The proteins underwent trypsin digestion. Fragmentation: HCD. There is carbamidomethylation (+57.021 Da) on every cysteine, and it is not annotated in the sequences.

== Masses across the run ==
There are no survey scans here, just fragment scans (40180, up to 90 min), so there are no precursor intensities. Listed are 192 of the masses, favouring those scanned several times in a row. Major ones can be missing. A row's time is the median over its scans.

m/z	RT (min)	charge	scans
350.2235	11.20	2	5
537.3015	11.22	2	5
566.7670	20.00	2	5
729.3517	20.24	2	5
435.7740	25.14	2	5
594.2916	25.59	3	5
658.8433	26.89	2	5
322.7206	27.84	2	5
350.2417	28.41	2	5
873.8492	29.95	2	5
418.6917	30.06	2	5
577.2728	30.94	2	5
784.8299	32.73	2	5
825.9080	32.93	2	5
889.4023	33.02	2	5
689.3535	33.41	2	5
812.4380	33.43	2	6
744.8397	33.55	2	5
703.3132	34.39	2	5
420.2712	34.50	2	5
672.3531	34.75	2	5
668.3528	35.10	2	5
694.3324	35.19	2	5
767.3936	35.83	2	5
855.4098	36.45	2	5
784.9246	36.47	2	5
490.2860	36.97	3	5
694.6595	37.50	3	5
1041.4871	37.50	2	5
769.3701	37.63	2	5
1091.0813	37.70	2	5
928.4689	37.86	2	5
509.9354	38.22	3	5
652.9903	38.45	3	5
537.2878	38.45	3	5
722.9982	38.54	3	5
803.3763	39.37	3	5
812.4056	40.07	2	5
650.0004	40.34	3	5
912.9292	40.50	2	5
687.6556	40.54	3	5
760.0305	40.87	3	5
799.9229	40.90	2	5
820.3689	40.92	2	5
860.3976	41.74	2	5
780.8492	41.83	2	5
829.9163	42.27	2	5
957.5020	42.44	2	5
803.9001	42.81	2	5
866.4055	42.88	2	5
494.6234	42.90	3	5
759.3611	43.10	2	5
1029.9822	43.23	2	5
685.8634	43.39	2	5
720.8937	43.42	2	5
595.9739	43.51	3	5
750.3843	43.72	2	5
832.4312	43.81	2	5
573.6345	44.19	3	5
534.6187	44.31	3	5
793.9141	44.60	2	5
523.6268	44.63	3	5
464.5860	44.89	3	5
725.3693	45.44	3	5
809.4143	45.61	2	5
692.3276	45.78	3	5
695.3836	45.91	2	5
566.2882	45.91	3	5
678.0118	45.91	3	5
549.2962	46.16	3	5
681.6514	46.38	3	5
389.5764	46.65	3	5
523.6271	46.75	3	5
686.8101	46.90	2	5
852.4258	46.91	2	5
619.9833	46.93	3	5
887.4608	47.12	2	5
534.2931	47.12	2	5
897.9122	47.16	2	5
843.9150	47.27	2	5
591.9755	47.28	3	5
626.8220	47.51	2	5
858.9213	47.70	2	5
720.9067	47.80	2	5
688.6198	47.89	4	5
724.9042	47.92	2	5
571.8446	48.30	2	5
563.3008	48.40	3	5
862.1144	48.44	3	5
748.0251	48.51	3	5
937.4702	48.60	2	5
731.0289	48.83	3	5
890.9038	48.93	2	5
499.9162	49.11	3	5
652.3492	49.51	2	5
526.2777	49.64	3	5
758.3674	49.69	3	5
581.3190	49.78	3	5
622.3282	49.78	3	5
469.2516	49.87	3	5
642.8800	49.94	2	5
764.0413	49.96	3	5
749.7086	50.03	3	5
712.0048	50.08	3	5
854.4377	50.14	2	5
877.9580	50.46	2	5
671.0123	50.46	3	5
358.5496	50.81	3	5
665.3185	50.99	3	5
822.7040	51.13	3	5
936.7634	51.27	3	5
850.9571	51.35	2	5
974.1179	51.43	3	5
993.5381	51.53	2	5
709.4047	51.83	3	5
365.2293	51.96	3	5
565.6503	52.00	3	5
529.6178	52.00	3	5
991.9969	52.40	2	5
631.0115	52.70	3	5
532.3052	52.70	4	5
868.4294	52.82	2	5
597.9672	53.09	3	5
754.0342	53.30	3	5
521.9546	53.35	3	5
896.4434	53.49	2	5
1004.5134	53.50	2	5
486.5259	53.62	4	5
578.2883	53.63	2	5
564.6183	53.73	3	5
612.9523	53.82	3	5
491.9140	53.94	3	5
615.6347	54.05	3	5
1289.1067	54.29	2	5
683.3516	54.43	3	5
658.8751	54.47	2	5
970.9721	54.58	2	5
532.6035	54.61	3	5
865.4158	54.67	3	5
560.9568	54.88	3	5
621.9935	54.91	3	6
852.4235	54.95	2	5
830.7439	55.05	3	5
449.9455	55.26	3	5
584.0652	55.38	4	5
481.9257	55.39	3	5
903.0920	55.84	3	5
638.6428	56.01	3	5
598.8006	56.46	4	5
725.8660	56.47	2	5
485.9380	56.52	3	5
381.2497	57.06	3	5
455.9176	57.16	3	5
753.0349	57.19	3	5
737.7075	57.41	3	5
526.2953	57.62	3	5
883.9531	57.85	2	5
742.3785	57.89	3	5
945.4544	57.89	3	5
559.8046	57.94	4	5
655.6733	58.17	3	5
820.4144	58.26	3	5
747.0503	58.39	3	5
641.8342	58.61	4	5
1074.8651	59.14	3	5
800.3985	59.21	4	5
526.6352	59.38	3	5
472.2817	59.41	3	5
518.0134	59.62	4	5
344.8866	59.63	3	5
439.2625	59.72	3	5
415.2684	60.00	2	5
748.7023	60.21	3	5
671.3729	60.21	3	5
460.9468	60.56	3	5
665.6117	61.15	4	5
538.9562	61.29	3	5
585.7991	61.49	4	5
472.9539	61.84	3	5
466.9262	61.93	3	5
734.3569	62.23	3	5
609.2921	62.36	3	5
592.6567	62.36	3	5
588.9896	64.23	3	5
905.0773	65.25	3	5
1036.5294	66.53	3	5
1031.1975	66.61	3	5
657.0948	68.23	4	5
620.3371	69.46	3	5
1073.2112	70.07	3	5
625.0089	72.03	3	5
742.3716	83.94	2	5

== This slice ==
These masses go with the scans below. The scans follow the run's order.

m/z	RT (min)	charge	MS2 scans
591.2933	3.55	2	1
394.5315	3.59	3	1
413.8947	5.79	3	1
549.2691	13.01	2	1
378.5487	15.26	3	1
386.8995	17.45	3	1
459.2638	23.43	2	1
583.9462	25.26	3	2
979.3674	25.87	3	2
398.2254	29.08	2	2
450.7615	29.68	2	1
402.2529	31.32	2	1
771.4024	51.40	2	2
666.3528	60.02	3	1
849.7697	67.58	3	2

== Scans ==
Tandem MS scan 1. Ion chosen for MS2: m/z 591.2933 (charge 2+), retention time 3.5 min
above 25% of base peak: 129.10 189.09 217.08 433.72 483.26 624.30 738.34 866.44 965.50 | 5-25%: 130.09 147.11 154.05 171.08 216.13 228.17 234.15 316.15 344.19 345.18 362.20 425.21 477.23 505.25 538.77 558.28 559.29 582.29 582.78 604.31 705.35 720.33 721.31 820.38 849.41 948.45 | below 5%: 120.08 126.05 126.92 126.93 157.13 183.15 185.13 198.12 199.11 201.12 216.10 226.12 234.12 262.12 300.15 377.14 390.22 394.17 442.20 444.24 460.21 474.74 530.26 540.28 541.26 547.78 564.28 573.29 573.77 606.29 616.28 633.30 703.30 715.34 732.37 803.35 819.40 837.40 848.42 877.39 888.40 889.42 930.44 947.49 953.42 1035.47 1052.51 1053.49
First choice: SEVKNFDQSK
Confidence in the match: confident, 99%
Explained peaks:
129.10 y1-H2O
217.08 b2
738.34 y6
866.44 y7
483.26 y8^2
189.09 a2
965.50 y8
433.72 y7^2
624.30 y5
234.15 y2
228.17 VK internal
147.11 y1
345.18 y3-NH3
362.20 y3
820.38 b7
344.19 y3-H2O
582.78 precursor-NH3^2
477.23 y4
582.29 precursor-H2O^2
130.09 y1-NH3
316.15 b3
721.31 y6-NH3
425.21 y7-NH3^2
538.77 y9-H2O^2
720.33 y6-H2O
216.13 y2-H2O
558.28 b5
705.35 b6
849.41 y7-NH3
262.12 NF internal
541.26 b5-NH3
234.12 NF-CO internal
540.28 b5-H2O
1035.47 b9
803.35 b7-NH3
606.29 y5-H2O
947.49 y8-H2O
377.14 NFD internal
474.74 y8-NH3^2
216.10 QS internal
120.08 immonium F
444.24 b4

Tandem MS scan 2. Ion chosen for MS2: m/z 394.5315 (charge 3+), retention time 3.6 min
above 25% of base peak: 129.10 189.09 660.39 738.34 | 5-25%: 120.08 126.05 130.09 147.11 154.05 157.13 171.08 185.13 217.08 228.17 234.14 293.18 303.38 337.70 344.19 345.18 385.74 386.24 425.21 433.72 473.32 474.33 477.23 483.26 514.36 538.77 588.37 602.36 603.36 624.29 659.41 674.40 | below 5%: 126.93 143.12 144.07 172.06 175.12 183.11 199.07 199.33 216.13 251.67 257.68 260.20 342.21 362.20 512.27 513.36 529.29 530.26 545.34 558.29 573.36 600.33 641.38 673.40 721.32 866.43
Same neutral mass as scan 1, in a different charge state and at about the same time. Shared peaks include that scan's y2, y3, y4, y5, y6, y7, y7^2 and y8^2.
First choice: SEVKNFDQSK
Confidence in the match: confident, 99%
Explained peaks:
129.10 y1-H2O
189.09 a2
738.34 y6
147.11 y1
217.08 b2
433.72 y7^2
483.26 y8^2
130.09 y1-NH3
120.08 immonium F
477.23 y4
624.29 y5
345.18 y3-NH3
344.19 y3-H2O
234.14 y2
538.77 y9-H2O^2
425.21 y7-NH3^2
228.17 VK internal
362.20 y3
866.43 y7
721.32 y6-NH3
342.21 VKN internal
558.29 b5
216.13 y2-H2O
199.07 b2-H2O

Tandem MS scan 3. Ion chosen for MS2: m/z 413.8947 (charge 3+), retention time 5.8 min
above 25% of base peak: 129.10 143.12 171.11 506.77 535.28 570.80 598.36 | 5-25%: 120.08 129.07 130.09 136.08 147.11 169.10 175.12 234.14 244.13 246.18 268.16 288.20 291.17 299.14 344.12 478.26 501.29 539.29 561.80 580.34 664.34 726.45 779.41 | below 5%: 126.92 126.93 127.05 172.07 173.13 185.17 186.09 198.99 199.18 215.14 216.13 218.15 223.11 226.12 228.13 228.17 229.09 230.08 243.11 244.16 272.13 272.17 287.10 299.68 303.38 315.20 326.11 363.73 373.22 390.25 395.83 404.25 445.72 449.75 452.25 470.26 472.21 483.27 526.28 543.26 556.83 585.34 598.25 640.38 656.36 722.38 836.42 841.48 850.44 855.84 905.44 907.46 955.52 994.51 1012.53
First choice: VAGGGGDKPPIGSK
Confidence in the match: confident, 99%
Explained peaks:
535.28 y12^2
570.80 y13^2
143.12 a2
598.36 y6
129.10 y1-H2O
171.11 b2
506.77 y11^2
291.17 y3
147.11 y1
478.26 y10^2
501.29 y5
130.09 y1-NH3
726.45 y7
268.16 PIG internal
234.14 y2
244.13 DK internal
580.34 y6-H2O
561.80 y13-H2O^2
129.07 AG internal
841.48 y8
526.28 y12-H2O^2
299.68 y6^2
1012.53 y11
216.13 y2-H2O
404.25 y4
955.52 y10
449.75 y9^2
836.42 b10
228.13 b3
452.25 PPIGS internal
287.10 GGGD internal
243.11 AGGG internal
363.73 y7^2
230.08 GGD internal
229.09 GGGG internal
172.07 GGG internal
186.09 AGG internal

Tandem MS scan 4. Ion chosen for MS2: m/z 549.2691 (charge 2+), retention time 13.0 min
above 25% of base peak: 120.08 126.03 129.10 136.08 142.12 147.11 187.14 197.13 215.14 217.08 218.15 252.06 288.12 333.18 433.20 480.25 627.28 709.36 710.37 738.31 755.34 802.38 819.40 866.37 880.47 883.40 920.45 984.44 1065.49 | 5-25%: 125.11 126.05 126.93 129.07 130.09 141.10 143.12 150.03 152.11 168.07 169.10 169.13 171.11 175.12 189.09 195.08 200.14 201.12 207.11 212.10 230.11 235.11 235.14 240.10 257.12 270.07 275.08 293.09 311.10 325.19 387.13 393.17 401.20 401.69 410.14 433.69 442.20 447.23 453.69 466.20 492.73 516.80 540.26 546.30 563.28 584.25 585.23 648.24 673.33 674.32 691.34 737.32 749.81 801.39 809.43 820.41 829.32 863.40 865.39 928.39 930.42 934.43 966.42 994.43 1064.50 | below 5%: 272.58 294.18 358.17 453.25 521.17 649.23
First choice: LTQQM(+15.99)FDAK
Confidence in the match: confident, 99%
Explained peaks:
218.15 y2
187.14 a2
129.10 y1-H2O
755.34 y6
883.40 y7
627.28 y5
147.11 y1
215.14 b2
866.37 y7-NH3
480.25 y4
984.44 y8
433.20 y7-H2O^2
197.13 b2-H2O
120.08 immonium F
920.45 y8-CH4SO
819.40 y7-CH4SO
333.18 y3
738.31 y6-NH3
691.34 y6-CH4SO
130.09 y1-NH3
737.32 y6-H2O
200.14 y2-H2O
563.28 y5-CH4SO
865.39 y7-H2O
492.73 y8^2
540.26 precursor-H2O^2
325.19 b3-H2O
442.20 y7^2
410.14 M(+15.99)FD internal
966.42 y8-H2O
433.69 y7-NH3^2
201.12 y2-NH3
358.17 TQQ internal

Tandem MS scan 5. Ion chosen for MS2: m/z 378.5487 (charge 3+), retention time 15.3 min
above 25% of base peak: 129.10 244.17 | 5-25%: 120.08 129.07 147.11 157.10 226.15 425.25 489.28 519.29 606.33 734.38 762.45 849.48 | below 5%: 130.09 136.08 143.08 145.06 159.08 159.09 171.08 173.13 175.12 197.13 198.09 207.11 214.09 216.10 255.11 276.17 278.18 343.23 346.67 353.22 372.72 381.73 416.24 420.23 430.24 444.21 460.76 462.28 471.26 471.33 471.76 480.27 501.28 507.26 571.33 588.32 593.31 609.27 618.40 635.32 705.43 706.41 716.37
First choice: GVGASGSFKVPK
Confidence in the match: confident, 99%
Explained peaks:
129.10 a2
244.17 y2
425.25 y8^2
157.10 b2
489.28 y10^2
129.07 GA internal
849.48 y8
147.11 y1
120.08 immonium F
226.15 y2-H2O
762.45 y7
381.73 y7^2
618.40 y5
480.27 y10-H2O^2
416.24 y8-H2O^2
460.76 y9^2
343.23 y3
130.09 y1-NH3
705.43 y6
276.17 FK internal
216.10 GAS internal
145.06 SG internal
353.22 y6^2
471.33 y4
420.23 GSFK internal
159.08 AS internal
372.72 y7-H2O^2
198.09 GAS-H2O internal
197.13 VP internal

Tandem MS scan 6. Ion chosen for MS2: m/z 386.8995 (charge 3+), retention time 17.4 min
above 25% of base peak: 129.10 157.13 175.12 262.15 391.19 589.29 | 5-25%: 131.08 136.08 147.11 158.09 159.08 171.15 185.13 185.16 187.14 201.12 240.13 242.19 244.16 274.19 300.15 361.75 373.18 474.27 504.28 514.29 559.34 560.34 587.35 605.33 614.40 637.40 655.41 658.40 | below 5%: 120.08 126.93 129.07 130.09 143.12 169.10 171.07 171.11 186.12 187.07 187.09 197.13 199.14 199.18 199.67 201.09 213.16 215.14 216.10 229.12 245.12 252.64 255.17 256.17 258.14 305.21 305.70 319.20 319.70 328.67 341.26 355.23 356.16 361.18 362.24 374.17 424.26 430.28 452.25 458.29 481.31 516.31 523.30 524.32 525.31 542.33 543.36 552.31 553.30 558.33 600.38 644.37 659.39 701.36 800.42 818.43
First choice: IKVVNTLESR
Confidence in the match: confident, 99%
Explained peaks:
391.19 y3
262.15 y2
175.12 y1
504.28 y4
373.18 y3-H2O
655.41 b6
637.40 b6-H2O
605.33 y5
158.09 y1-NH3
171.15 VV-CO internal
187.14 TL-CO internal
242.19 b2
514.29 y9-H2O^2
800.42 y7-H2O
701.36 y6-H2O
215.14 TL internal
245.12 y2-NH3
818.43 y7
374.17 y3-NH3
199.14 VV internal
523.30 y9^2
197.13 TL-H2O internal
341.26 b3
319.70 b6-NH3^2
319.20 b6-H2O^2
187.09 y3-H2O^2
252.64 y4^2
216.10 NT internal

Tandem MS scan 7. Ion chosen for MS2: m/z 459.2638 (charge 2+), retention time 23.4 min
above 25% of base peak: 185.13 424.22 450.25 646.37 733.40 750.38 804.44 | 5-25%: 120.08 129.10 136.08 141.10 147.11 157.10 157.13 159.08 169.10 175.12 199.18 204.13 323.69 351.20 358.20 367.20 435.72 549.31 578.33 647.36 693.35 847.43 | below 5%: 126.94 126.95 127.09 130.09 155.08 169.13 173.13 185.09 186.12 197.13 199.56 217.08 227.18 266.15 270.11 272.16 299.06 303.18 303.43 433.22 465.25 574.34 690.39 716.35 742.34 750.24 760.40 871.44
First choice: IASPVFQR
Confidence in the match: confident, 99%
Explained peaks:
733.40 y6
646.37 y5
185.13 b2
450.25 y3
804.44 y7
323.69 y5^2
157.13 a2
549.31 y4
120.08 immonium F
358.20 y6-H2O^2
175.12 y1
157.10 SP-CO internal
367.20 y6^2
351.20 b4-H2O
159.08 AS internal
169.13 PV-CO internal
197.13 PV internal
185.09 SP internal
433.22 y3-NH3
272.16 b3
303.18 y2
Another precursor seems to contribute: APGDLNFGK (2+), giving y1 147.11, b2 169.10, y2 204.13, y4 465.25, y5 578.33, y7 750.38, y8 847.43

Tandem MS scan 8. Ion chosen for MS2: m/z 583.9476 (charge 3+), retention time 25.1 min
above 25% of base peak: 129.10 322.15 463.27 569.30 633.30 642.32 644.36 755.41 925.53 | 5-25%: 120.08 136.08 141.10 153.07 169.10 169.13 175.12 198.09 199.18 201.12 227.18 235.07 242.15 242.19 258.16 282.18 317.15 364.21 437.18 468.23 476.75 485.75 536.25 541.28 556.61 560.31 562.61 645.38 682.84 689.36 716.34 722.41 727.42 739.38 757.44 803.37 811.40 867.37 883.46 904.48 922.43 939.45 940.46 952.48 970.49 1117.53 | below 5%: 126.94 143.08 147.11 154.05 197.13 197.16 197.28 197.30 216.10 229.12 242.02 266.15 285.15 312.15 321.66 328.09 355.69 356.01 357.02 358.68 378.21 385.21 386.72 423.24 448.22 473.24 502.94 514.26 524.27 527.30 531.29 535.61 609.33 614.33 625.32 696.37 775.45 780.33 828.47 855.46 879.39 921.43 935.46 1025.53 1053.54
First choice: DLREQLQSM(+15.99)PVDM(+15.99)R
Confidence in the match: confident, 99%
Explained peaks:
633.30 y5
569.30 y5-CH4SO
642.32 b5
755.41 b6
322.15 y2
803.37 y7-CH4SO
883.46 b7
258.16 y2-CH4SO
317.15 y5^2
867.37 y7
562.61 precursor-CH4SO^3
476.75 b8-H2O^2
201.12 a2
970.49 b8
952.48 b8-H2O
437.18 y3
716.34 y6-CH4SO
175.12 y1
153.07 y2-NH3^2
536.25 y4
1117.53 b9
485.75 b8^2
285.15 y5-CH4SO^2
378.21 b6^2
321.66 b5^2
855.46 a7
312.15 PVD internal
780.33 y6
1053.54 b9-CH4SO
514.26 b4
229.12 b2
614.33 a5

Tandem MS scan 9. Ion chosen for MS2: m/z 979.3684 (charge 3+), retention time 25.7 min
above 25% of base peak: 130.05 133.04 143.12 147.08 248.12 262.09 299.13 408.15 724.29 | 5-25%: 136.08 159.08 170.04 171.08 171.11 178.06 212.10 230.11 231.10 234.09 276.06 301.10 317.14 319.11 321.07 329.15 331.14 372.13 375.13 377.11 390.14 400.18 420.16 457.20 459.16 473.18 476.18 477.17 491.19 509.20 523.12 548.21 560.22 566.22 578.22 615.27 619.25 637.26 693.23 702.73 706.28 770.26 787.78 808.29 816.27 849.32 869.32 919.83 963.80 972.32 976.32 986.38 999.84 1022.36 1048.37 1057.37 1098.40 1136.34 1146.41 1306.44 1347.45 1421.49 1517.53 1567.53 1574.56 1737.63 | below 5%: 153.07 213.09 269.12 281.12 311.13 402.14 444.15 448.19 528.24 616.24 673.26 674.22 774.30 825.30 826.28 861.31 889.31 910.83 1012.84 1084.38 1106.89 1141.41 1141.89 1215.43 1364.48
First choice: AVCCSDGVHCCPNGYTCDVSAGTCTQ
Confidence in the match: confident, 99%
Explained peaks:
248.12 y2
147.08 y1
130.05 y1-NH3
133.04 immonium C(cam)
408.15 y3
724.29 y7
143.12 a2
262.09 TC internal
1306.44 b11
331.14 b3
377.11 TCD internal
230.11 y2-H2O
637.26 y6
566.22 y5
1057.37 b18^2
390.14 y3-H2O
548.21 y5-H2O
523.12 CCSD internal
171.11 b2
231.10 y2-NH3
301.10 GTC-H2O internal
1737.63 b15
321.07 CC internal
1517.53 b13
276.06 CD internal
491.19 y4-H2O
234.09 TC-CO internal
986.38 b9
375.13 CDV internal
319.11 GTC internal
706.28 y7-H2O
1146.41 b10
420.16 GTCT internal
212.10 PN internal
159.08 SA internal
1048.37 b18-H2O^2
849.32 b8
693.23 b6
476.18 TCDV internal
1098.40 y10
509.20 y4
619.25 y6-H2O
317.14 SAGT internal
869.32 b15^2
1574.56 b14
372.13 CPN internal
787.78 b14^2
919.83 b16^2
999.84 b17^2
136.08 immonium Y
910.83 b16-H2O^2
269.12 PNG internal
1141.41 b20-H2O^2
1106.89 b19^2
1141.89 b20-NH3^2

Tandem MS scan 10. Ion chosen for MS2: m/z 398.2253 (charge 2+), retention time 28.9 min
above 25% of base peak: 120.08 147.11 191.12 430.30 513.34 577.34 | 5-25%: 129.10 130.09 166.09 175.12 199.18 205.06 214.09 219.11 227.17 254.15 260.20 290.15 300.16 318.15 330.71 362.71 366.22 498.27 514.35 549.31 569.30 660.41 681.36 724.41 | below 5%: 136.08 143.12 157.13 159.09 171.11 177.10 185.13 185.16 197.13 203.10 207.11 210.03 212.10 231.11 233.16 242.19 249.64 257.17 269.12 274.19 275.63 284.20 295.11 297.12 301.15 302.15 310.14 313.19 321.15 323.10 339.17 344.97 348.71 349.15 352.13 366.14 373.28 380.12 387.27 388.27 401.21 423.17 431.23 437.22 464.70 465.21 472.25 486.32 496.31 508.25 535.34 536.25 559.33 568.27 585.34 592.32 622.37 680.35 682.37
First choice: AFM(+15.99)GLLK
Confidence in the match: confident, 99%
Explained peaks:
191.12 a2
120.08 immonium F
577.34 y5
513.34 y5-CH4SO
430.30 y4
147.11 y1
362.71 y6^2
318.15 M(+15.99)GL internal
199.18 LL-CO internal
260.20 y2
129.10 y1-H2O
219.11 b2
724.41 y6
130.09 y1-NH3
660.41 y6-CH4SO
330.71 y6-CH4SO^2
205.06 M(+15.99)G internal
227.17 LL internal
366.22 precursor-CH4SO^2
465.21 FM(+15.99)GL internal
242.19 y2-H2O
295.11 FM(+15.99) internal
431.23 M(+15.99)GLL internal
302.15 b3-CH4SO
352.13 FM(+15.99)G internal
373.28 y3
171.11 GL internal
536.25 b5
143.12 GL-CO internal
423.17 b4
366.14 b3
585.34 b6-CH4SO
284.20 GLL internal

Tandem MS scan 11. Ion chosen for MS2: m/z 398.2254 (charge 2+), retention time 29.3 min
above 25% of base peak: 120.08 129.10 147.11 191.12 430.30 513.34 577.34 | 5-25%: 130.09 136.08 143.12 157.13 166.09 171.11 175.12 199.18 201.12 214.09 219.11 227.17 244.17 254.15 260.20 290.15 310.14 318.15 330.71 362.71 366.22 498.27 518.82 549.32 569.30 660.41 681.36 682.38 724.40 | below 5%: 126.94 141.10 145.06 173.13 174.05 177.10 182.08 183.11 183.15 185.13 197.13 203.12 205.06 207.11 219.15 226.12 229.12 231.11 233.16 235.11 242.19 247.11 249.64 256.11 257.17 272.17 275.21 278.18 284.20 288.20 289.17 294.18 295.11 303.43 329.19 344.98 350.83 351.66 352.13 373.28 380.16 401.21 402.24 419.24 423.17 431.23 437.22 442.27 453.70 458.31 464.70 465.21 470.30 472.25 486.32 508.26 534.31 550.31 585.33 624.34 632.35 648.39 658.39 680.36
Same precursor as scan 10 and at about the same time. Recurring here: that scan's b4, y1, y2, y3, y4, y5, y6 and y6^2.
First choice: AFM(+15.99)GLLK
Confidence in the match: confident, 99%
Explained peaks:
120.08 immonium F
191.12 a2
577.34 y5
513.34 y5-CH4SO
430.30 y4
147.11 y1
129.10 y1-H2O
318.15 M(+15.99)GL internal
362.71 y6^2
143.12 GL-CO internal
260.20 y2
724.40 y6
199.18 LL-CO internal
130.09 y1-NH3
219.11 b2
660.41 y6-CH4SO
366.22 precursor-CH4SO^2
330.71 y6-CH4SO^2
171.11 GL internal
227.17 LL internal
205.06 M(+15.99)G internal
242.19 y2-H2O
585.33 b6-CH4SO
295.11 FM(+15.99) internal
431.23 M(+15.99)GLL internal
373.28 y3
423.17 b4
472.25 b5-CH4SO
352.13 FM(+15.99)G internal
284.20 GLL internal

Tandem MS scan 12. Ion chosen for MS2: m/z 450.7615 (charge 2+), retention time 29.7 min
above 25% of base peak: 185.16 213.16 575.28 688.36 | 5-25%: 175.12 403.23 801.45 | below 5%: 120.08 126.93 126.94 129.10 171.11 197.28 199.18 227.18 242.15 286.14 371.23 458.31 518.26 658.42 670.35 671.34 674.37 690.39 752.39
First choice: VILGDIDR
Confidence in the match: probable, 95%
Explained peaks:
688.36 y6
185.16 a2
575.28 y5
213.16 b2
403.23 y3
175.12 y1
801.45 y7
199.18 IL-CO internal
518.26 y4
286.14 LGD internal
227.18 IL internal
671.34 y6-NH3
171.11 LG internal
670.35 y6-H2O

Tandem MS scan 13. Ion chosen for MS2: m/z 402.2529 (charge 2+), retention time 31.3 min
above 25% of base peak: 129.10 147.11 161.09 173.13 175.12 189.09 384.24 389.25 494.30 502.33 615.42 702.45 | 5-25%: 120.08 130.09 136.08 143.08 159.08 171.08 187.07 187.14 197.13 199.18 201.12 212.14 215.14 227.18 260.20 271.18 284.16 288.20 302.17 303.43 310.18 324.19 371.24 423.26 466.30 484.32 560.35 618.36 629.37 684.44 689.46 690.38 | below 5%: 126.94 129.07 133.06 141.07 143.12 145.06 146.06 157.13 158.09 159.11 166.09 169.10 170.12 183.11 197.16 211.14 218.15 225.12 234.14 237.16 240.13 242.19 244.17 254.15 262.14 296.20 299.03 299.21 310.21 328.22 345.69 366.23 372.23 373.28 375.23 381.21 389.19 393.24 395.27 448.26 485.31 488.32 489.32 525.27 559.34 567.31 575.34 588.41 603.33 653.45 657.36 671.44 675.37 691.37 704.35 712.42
First choice: TSLLTLR
Confidence in the match: probable, 95%
Explained peaks:
502.33 y4
615.42 y5
389.25 y3
161.09 a2
702.45 y6
173.13 SL-CO internal
189.09 b2
175.12 y1
284.16 b3-H2O
197.13 LT-H2O internal
199.18 LL-CO internal
215.14 LT internal
201.12 SL internal
288.20 y2
187.14 LT-CO internal
371.24 y3-H2O
171.08 b2-H2O
684.44 y6-H2O
302.17 b3
271.18 y2-NH3
484.32 y4-H2O
227.18 LL internal
372.23 y3-NH3
328.22 LLT internal
393.24 precursor-H2O^2
158.09 y1-NH3
183.11 SL-H2O internal
299.21 y5-H2O^2
310.21 LLT-H2O internal

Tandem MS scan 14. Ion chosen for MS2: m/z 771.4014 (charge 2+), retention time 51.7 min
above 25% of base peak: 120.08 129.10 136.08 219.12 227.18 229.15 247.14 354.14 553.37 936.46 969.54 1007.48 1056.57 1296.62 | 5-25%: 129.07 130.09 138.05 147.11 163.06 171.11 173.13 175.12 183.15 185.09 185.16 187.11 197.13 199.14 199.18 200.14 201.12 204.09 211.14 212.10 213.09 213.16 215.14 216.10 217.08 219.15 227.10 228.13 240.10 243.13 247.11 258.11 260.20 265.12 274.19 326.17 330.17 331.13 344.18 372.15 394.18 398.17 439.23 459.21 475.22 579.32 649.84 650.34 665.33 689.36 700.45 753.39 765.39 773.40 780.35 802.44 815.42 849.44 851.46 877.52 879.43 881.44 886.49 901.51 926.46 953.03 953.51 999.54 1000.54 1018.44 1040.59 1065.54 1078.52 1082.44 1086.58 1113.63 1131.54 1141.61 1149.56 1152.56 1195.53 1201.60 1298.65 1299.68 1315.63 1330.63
First choice: EQNISPGDFPPVLK at M+1
Confidence in the match: probable, 90%
Explained peaks:
969.54 y9
129.10 y1-H2O
1056.57 y10
354.14 b3-H2O
553.37 y5
120.08 immonium F
147.11 y1
700.45 y6
240.10 b2-H2O
258.11 b2
372.15 b3
130.09 y1-NH3
260.20 y2

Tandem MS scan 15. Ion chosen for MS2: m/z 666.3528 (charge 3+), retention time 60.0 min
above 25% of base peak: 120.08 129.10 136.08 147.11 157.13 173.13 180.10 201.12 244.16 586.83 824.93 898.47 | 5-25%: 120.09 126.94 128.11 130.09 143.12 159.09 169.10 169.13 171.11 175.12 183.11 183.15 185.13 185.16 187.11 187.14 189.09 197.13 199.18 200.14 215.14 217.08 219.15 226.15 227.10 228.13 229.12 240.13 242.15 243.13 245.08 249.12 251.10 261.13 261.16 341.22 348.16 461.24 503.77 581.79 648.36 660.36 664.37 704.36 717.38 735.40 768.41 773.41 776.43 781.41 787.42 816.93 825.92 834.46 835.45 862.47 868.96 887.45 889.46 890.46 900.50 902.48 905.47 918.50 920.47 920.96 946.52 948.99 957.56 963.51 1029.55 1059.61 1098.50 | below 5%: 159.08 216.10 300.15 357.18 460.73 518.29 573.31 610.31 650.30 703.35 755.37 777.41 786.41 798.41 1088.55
First choice: VTFSQNFPGRPSVFVSAR at M+1
Confidence in the match: confident, 99%
Explained peaks:
120.08 immonium F
824.93 y15^2
898.47 y16^2
201.12 b2
586.83 y11^2
173.13 a2
717.38 y13^2
175.12 y1
781.41 y14^2
948.99 y17^2
183.11 b2-H2O
862.47 y8
889.46 y16-H2O^2

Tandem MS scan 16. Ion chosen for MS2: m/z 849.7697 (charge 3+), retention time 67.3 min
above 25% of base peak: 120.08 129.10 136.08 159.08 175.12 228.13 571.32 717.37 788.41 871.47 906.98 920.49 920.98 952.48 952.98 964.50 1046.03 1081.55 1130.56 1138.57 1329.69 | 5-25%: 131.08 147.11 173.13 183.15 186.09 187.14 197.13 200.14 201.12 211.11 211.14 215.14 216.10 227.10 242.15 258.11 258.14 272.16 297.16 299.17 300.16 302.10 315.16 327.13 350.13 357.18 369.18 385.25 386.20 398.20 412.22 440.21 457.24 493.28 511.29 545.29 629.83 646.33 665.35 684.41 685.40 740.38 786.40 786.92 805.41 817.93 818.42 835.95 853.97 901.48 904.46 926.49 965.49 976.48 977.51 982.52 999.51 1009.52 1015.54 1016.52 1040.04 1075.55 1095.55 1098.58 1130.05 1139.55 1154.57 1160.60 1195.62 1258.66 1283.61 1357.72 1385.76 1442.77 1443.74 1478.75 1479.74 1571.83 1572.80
First choice: SALNAYDAAVEIAKDNLAATCPIR
Confidence in the match: confident, 99%
Explained peaks:
1046.03 y19^2
1138.57 y21^2
228.13 LN internal
136.08 immonium Y
964.50 y18^2
1081.55 y20^2
1130.56 y10
788.41 y7
159.08 b2
1329.69 y12
717.37 y6
175.12 y1
871.47 y16^2
906.98 y17^2
1258.66 y11
457.24 b5
1015.54 y9
835.95 y15^2
131.08 a2
1571.83 y14
211.14 PI internal
272.16 b3
183.15 PI-CO internal
976.48 b10
1130.05 y21-NH3^2
385.25 y3
1442.77 y13
646.33 y5
299.17 ALN internal
786.40 y14^2
242.15 AAV internal
440.21 b5-NH3
186.09 NA internal
200.14 AK internal
545.29 y4
386.20 b4
665.35 y12^2
300.16 AVE internal
369.18 b4-NH3
350.13 AYD internal
629.83 y11^2
258.11 DAA internal
357.18 DAAV internal
315.16 AKD internal

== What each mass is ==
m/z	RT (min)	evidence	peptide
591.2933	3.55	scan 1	SEVKNFDQSK
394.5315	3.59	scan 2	SEVKNFDQSK
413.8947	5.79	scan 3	VAGGGGDKPPIGSK
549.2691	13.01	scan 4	LTQQM(+15.99)FDAK
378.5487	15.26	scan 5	GVGASGSFKVPK
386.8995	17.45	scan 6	IKVVNTLESR
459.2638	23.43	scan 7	IASPVFQR
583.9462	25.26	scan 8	DLREQLQSM(+15.99)PVDM(+15.99)R
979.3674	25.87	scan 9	AVCCSDGVHCCPNGYTCDVSAGTCTQ
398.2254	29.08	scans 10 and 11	AFM(+15.99)GLLK
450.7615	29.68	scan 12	VILGDIDR
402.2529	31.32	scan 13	TSLLTLR
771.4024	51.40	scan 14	EQNISPGDFPPVLK at M+1
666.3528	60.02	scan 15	VTFSQNFPGRPSVFVSAR at M+1
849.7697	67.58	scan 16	SALNAYDAAVEIAKDNLAATCPIR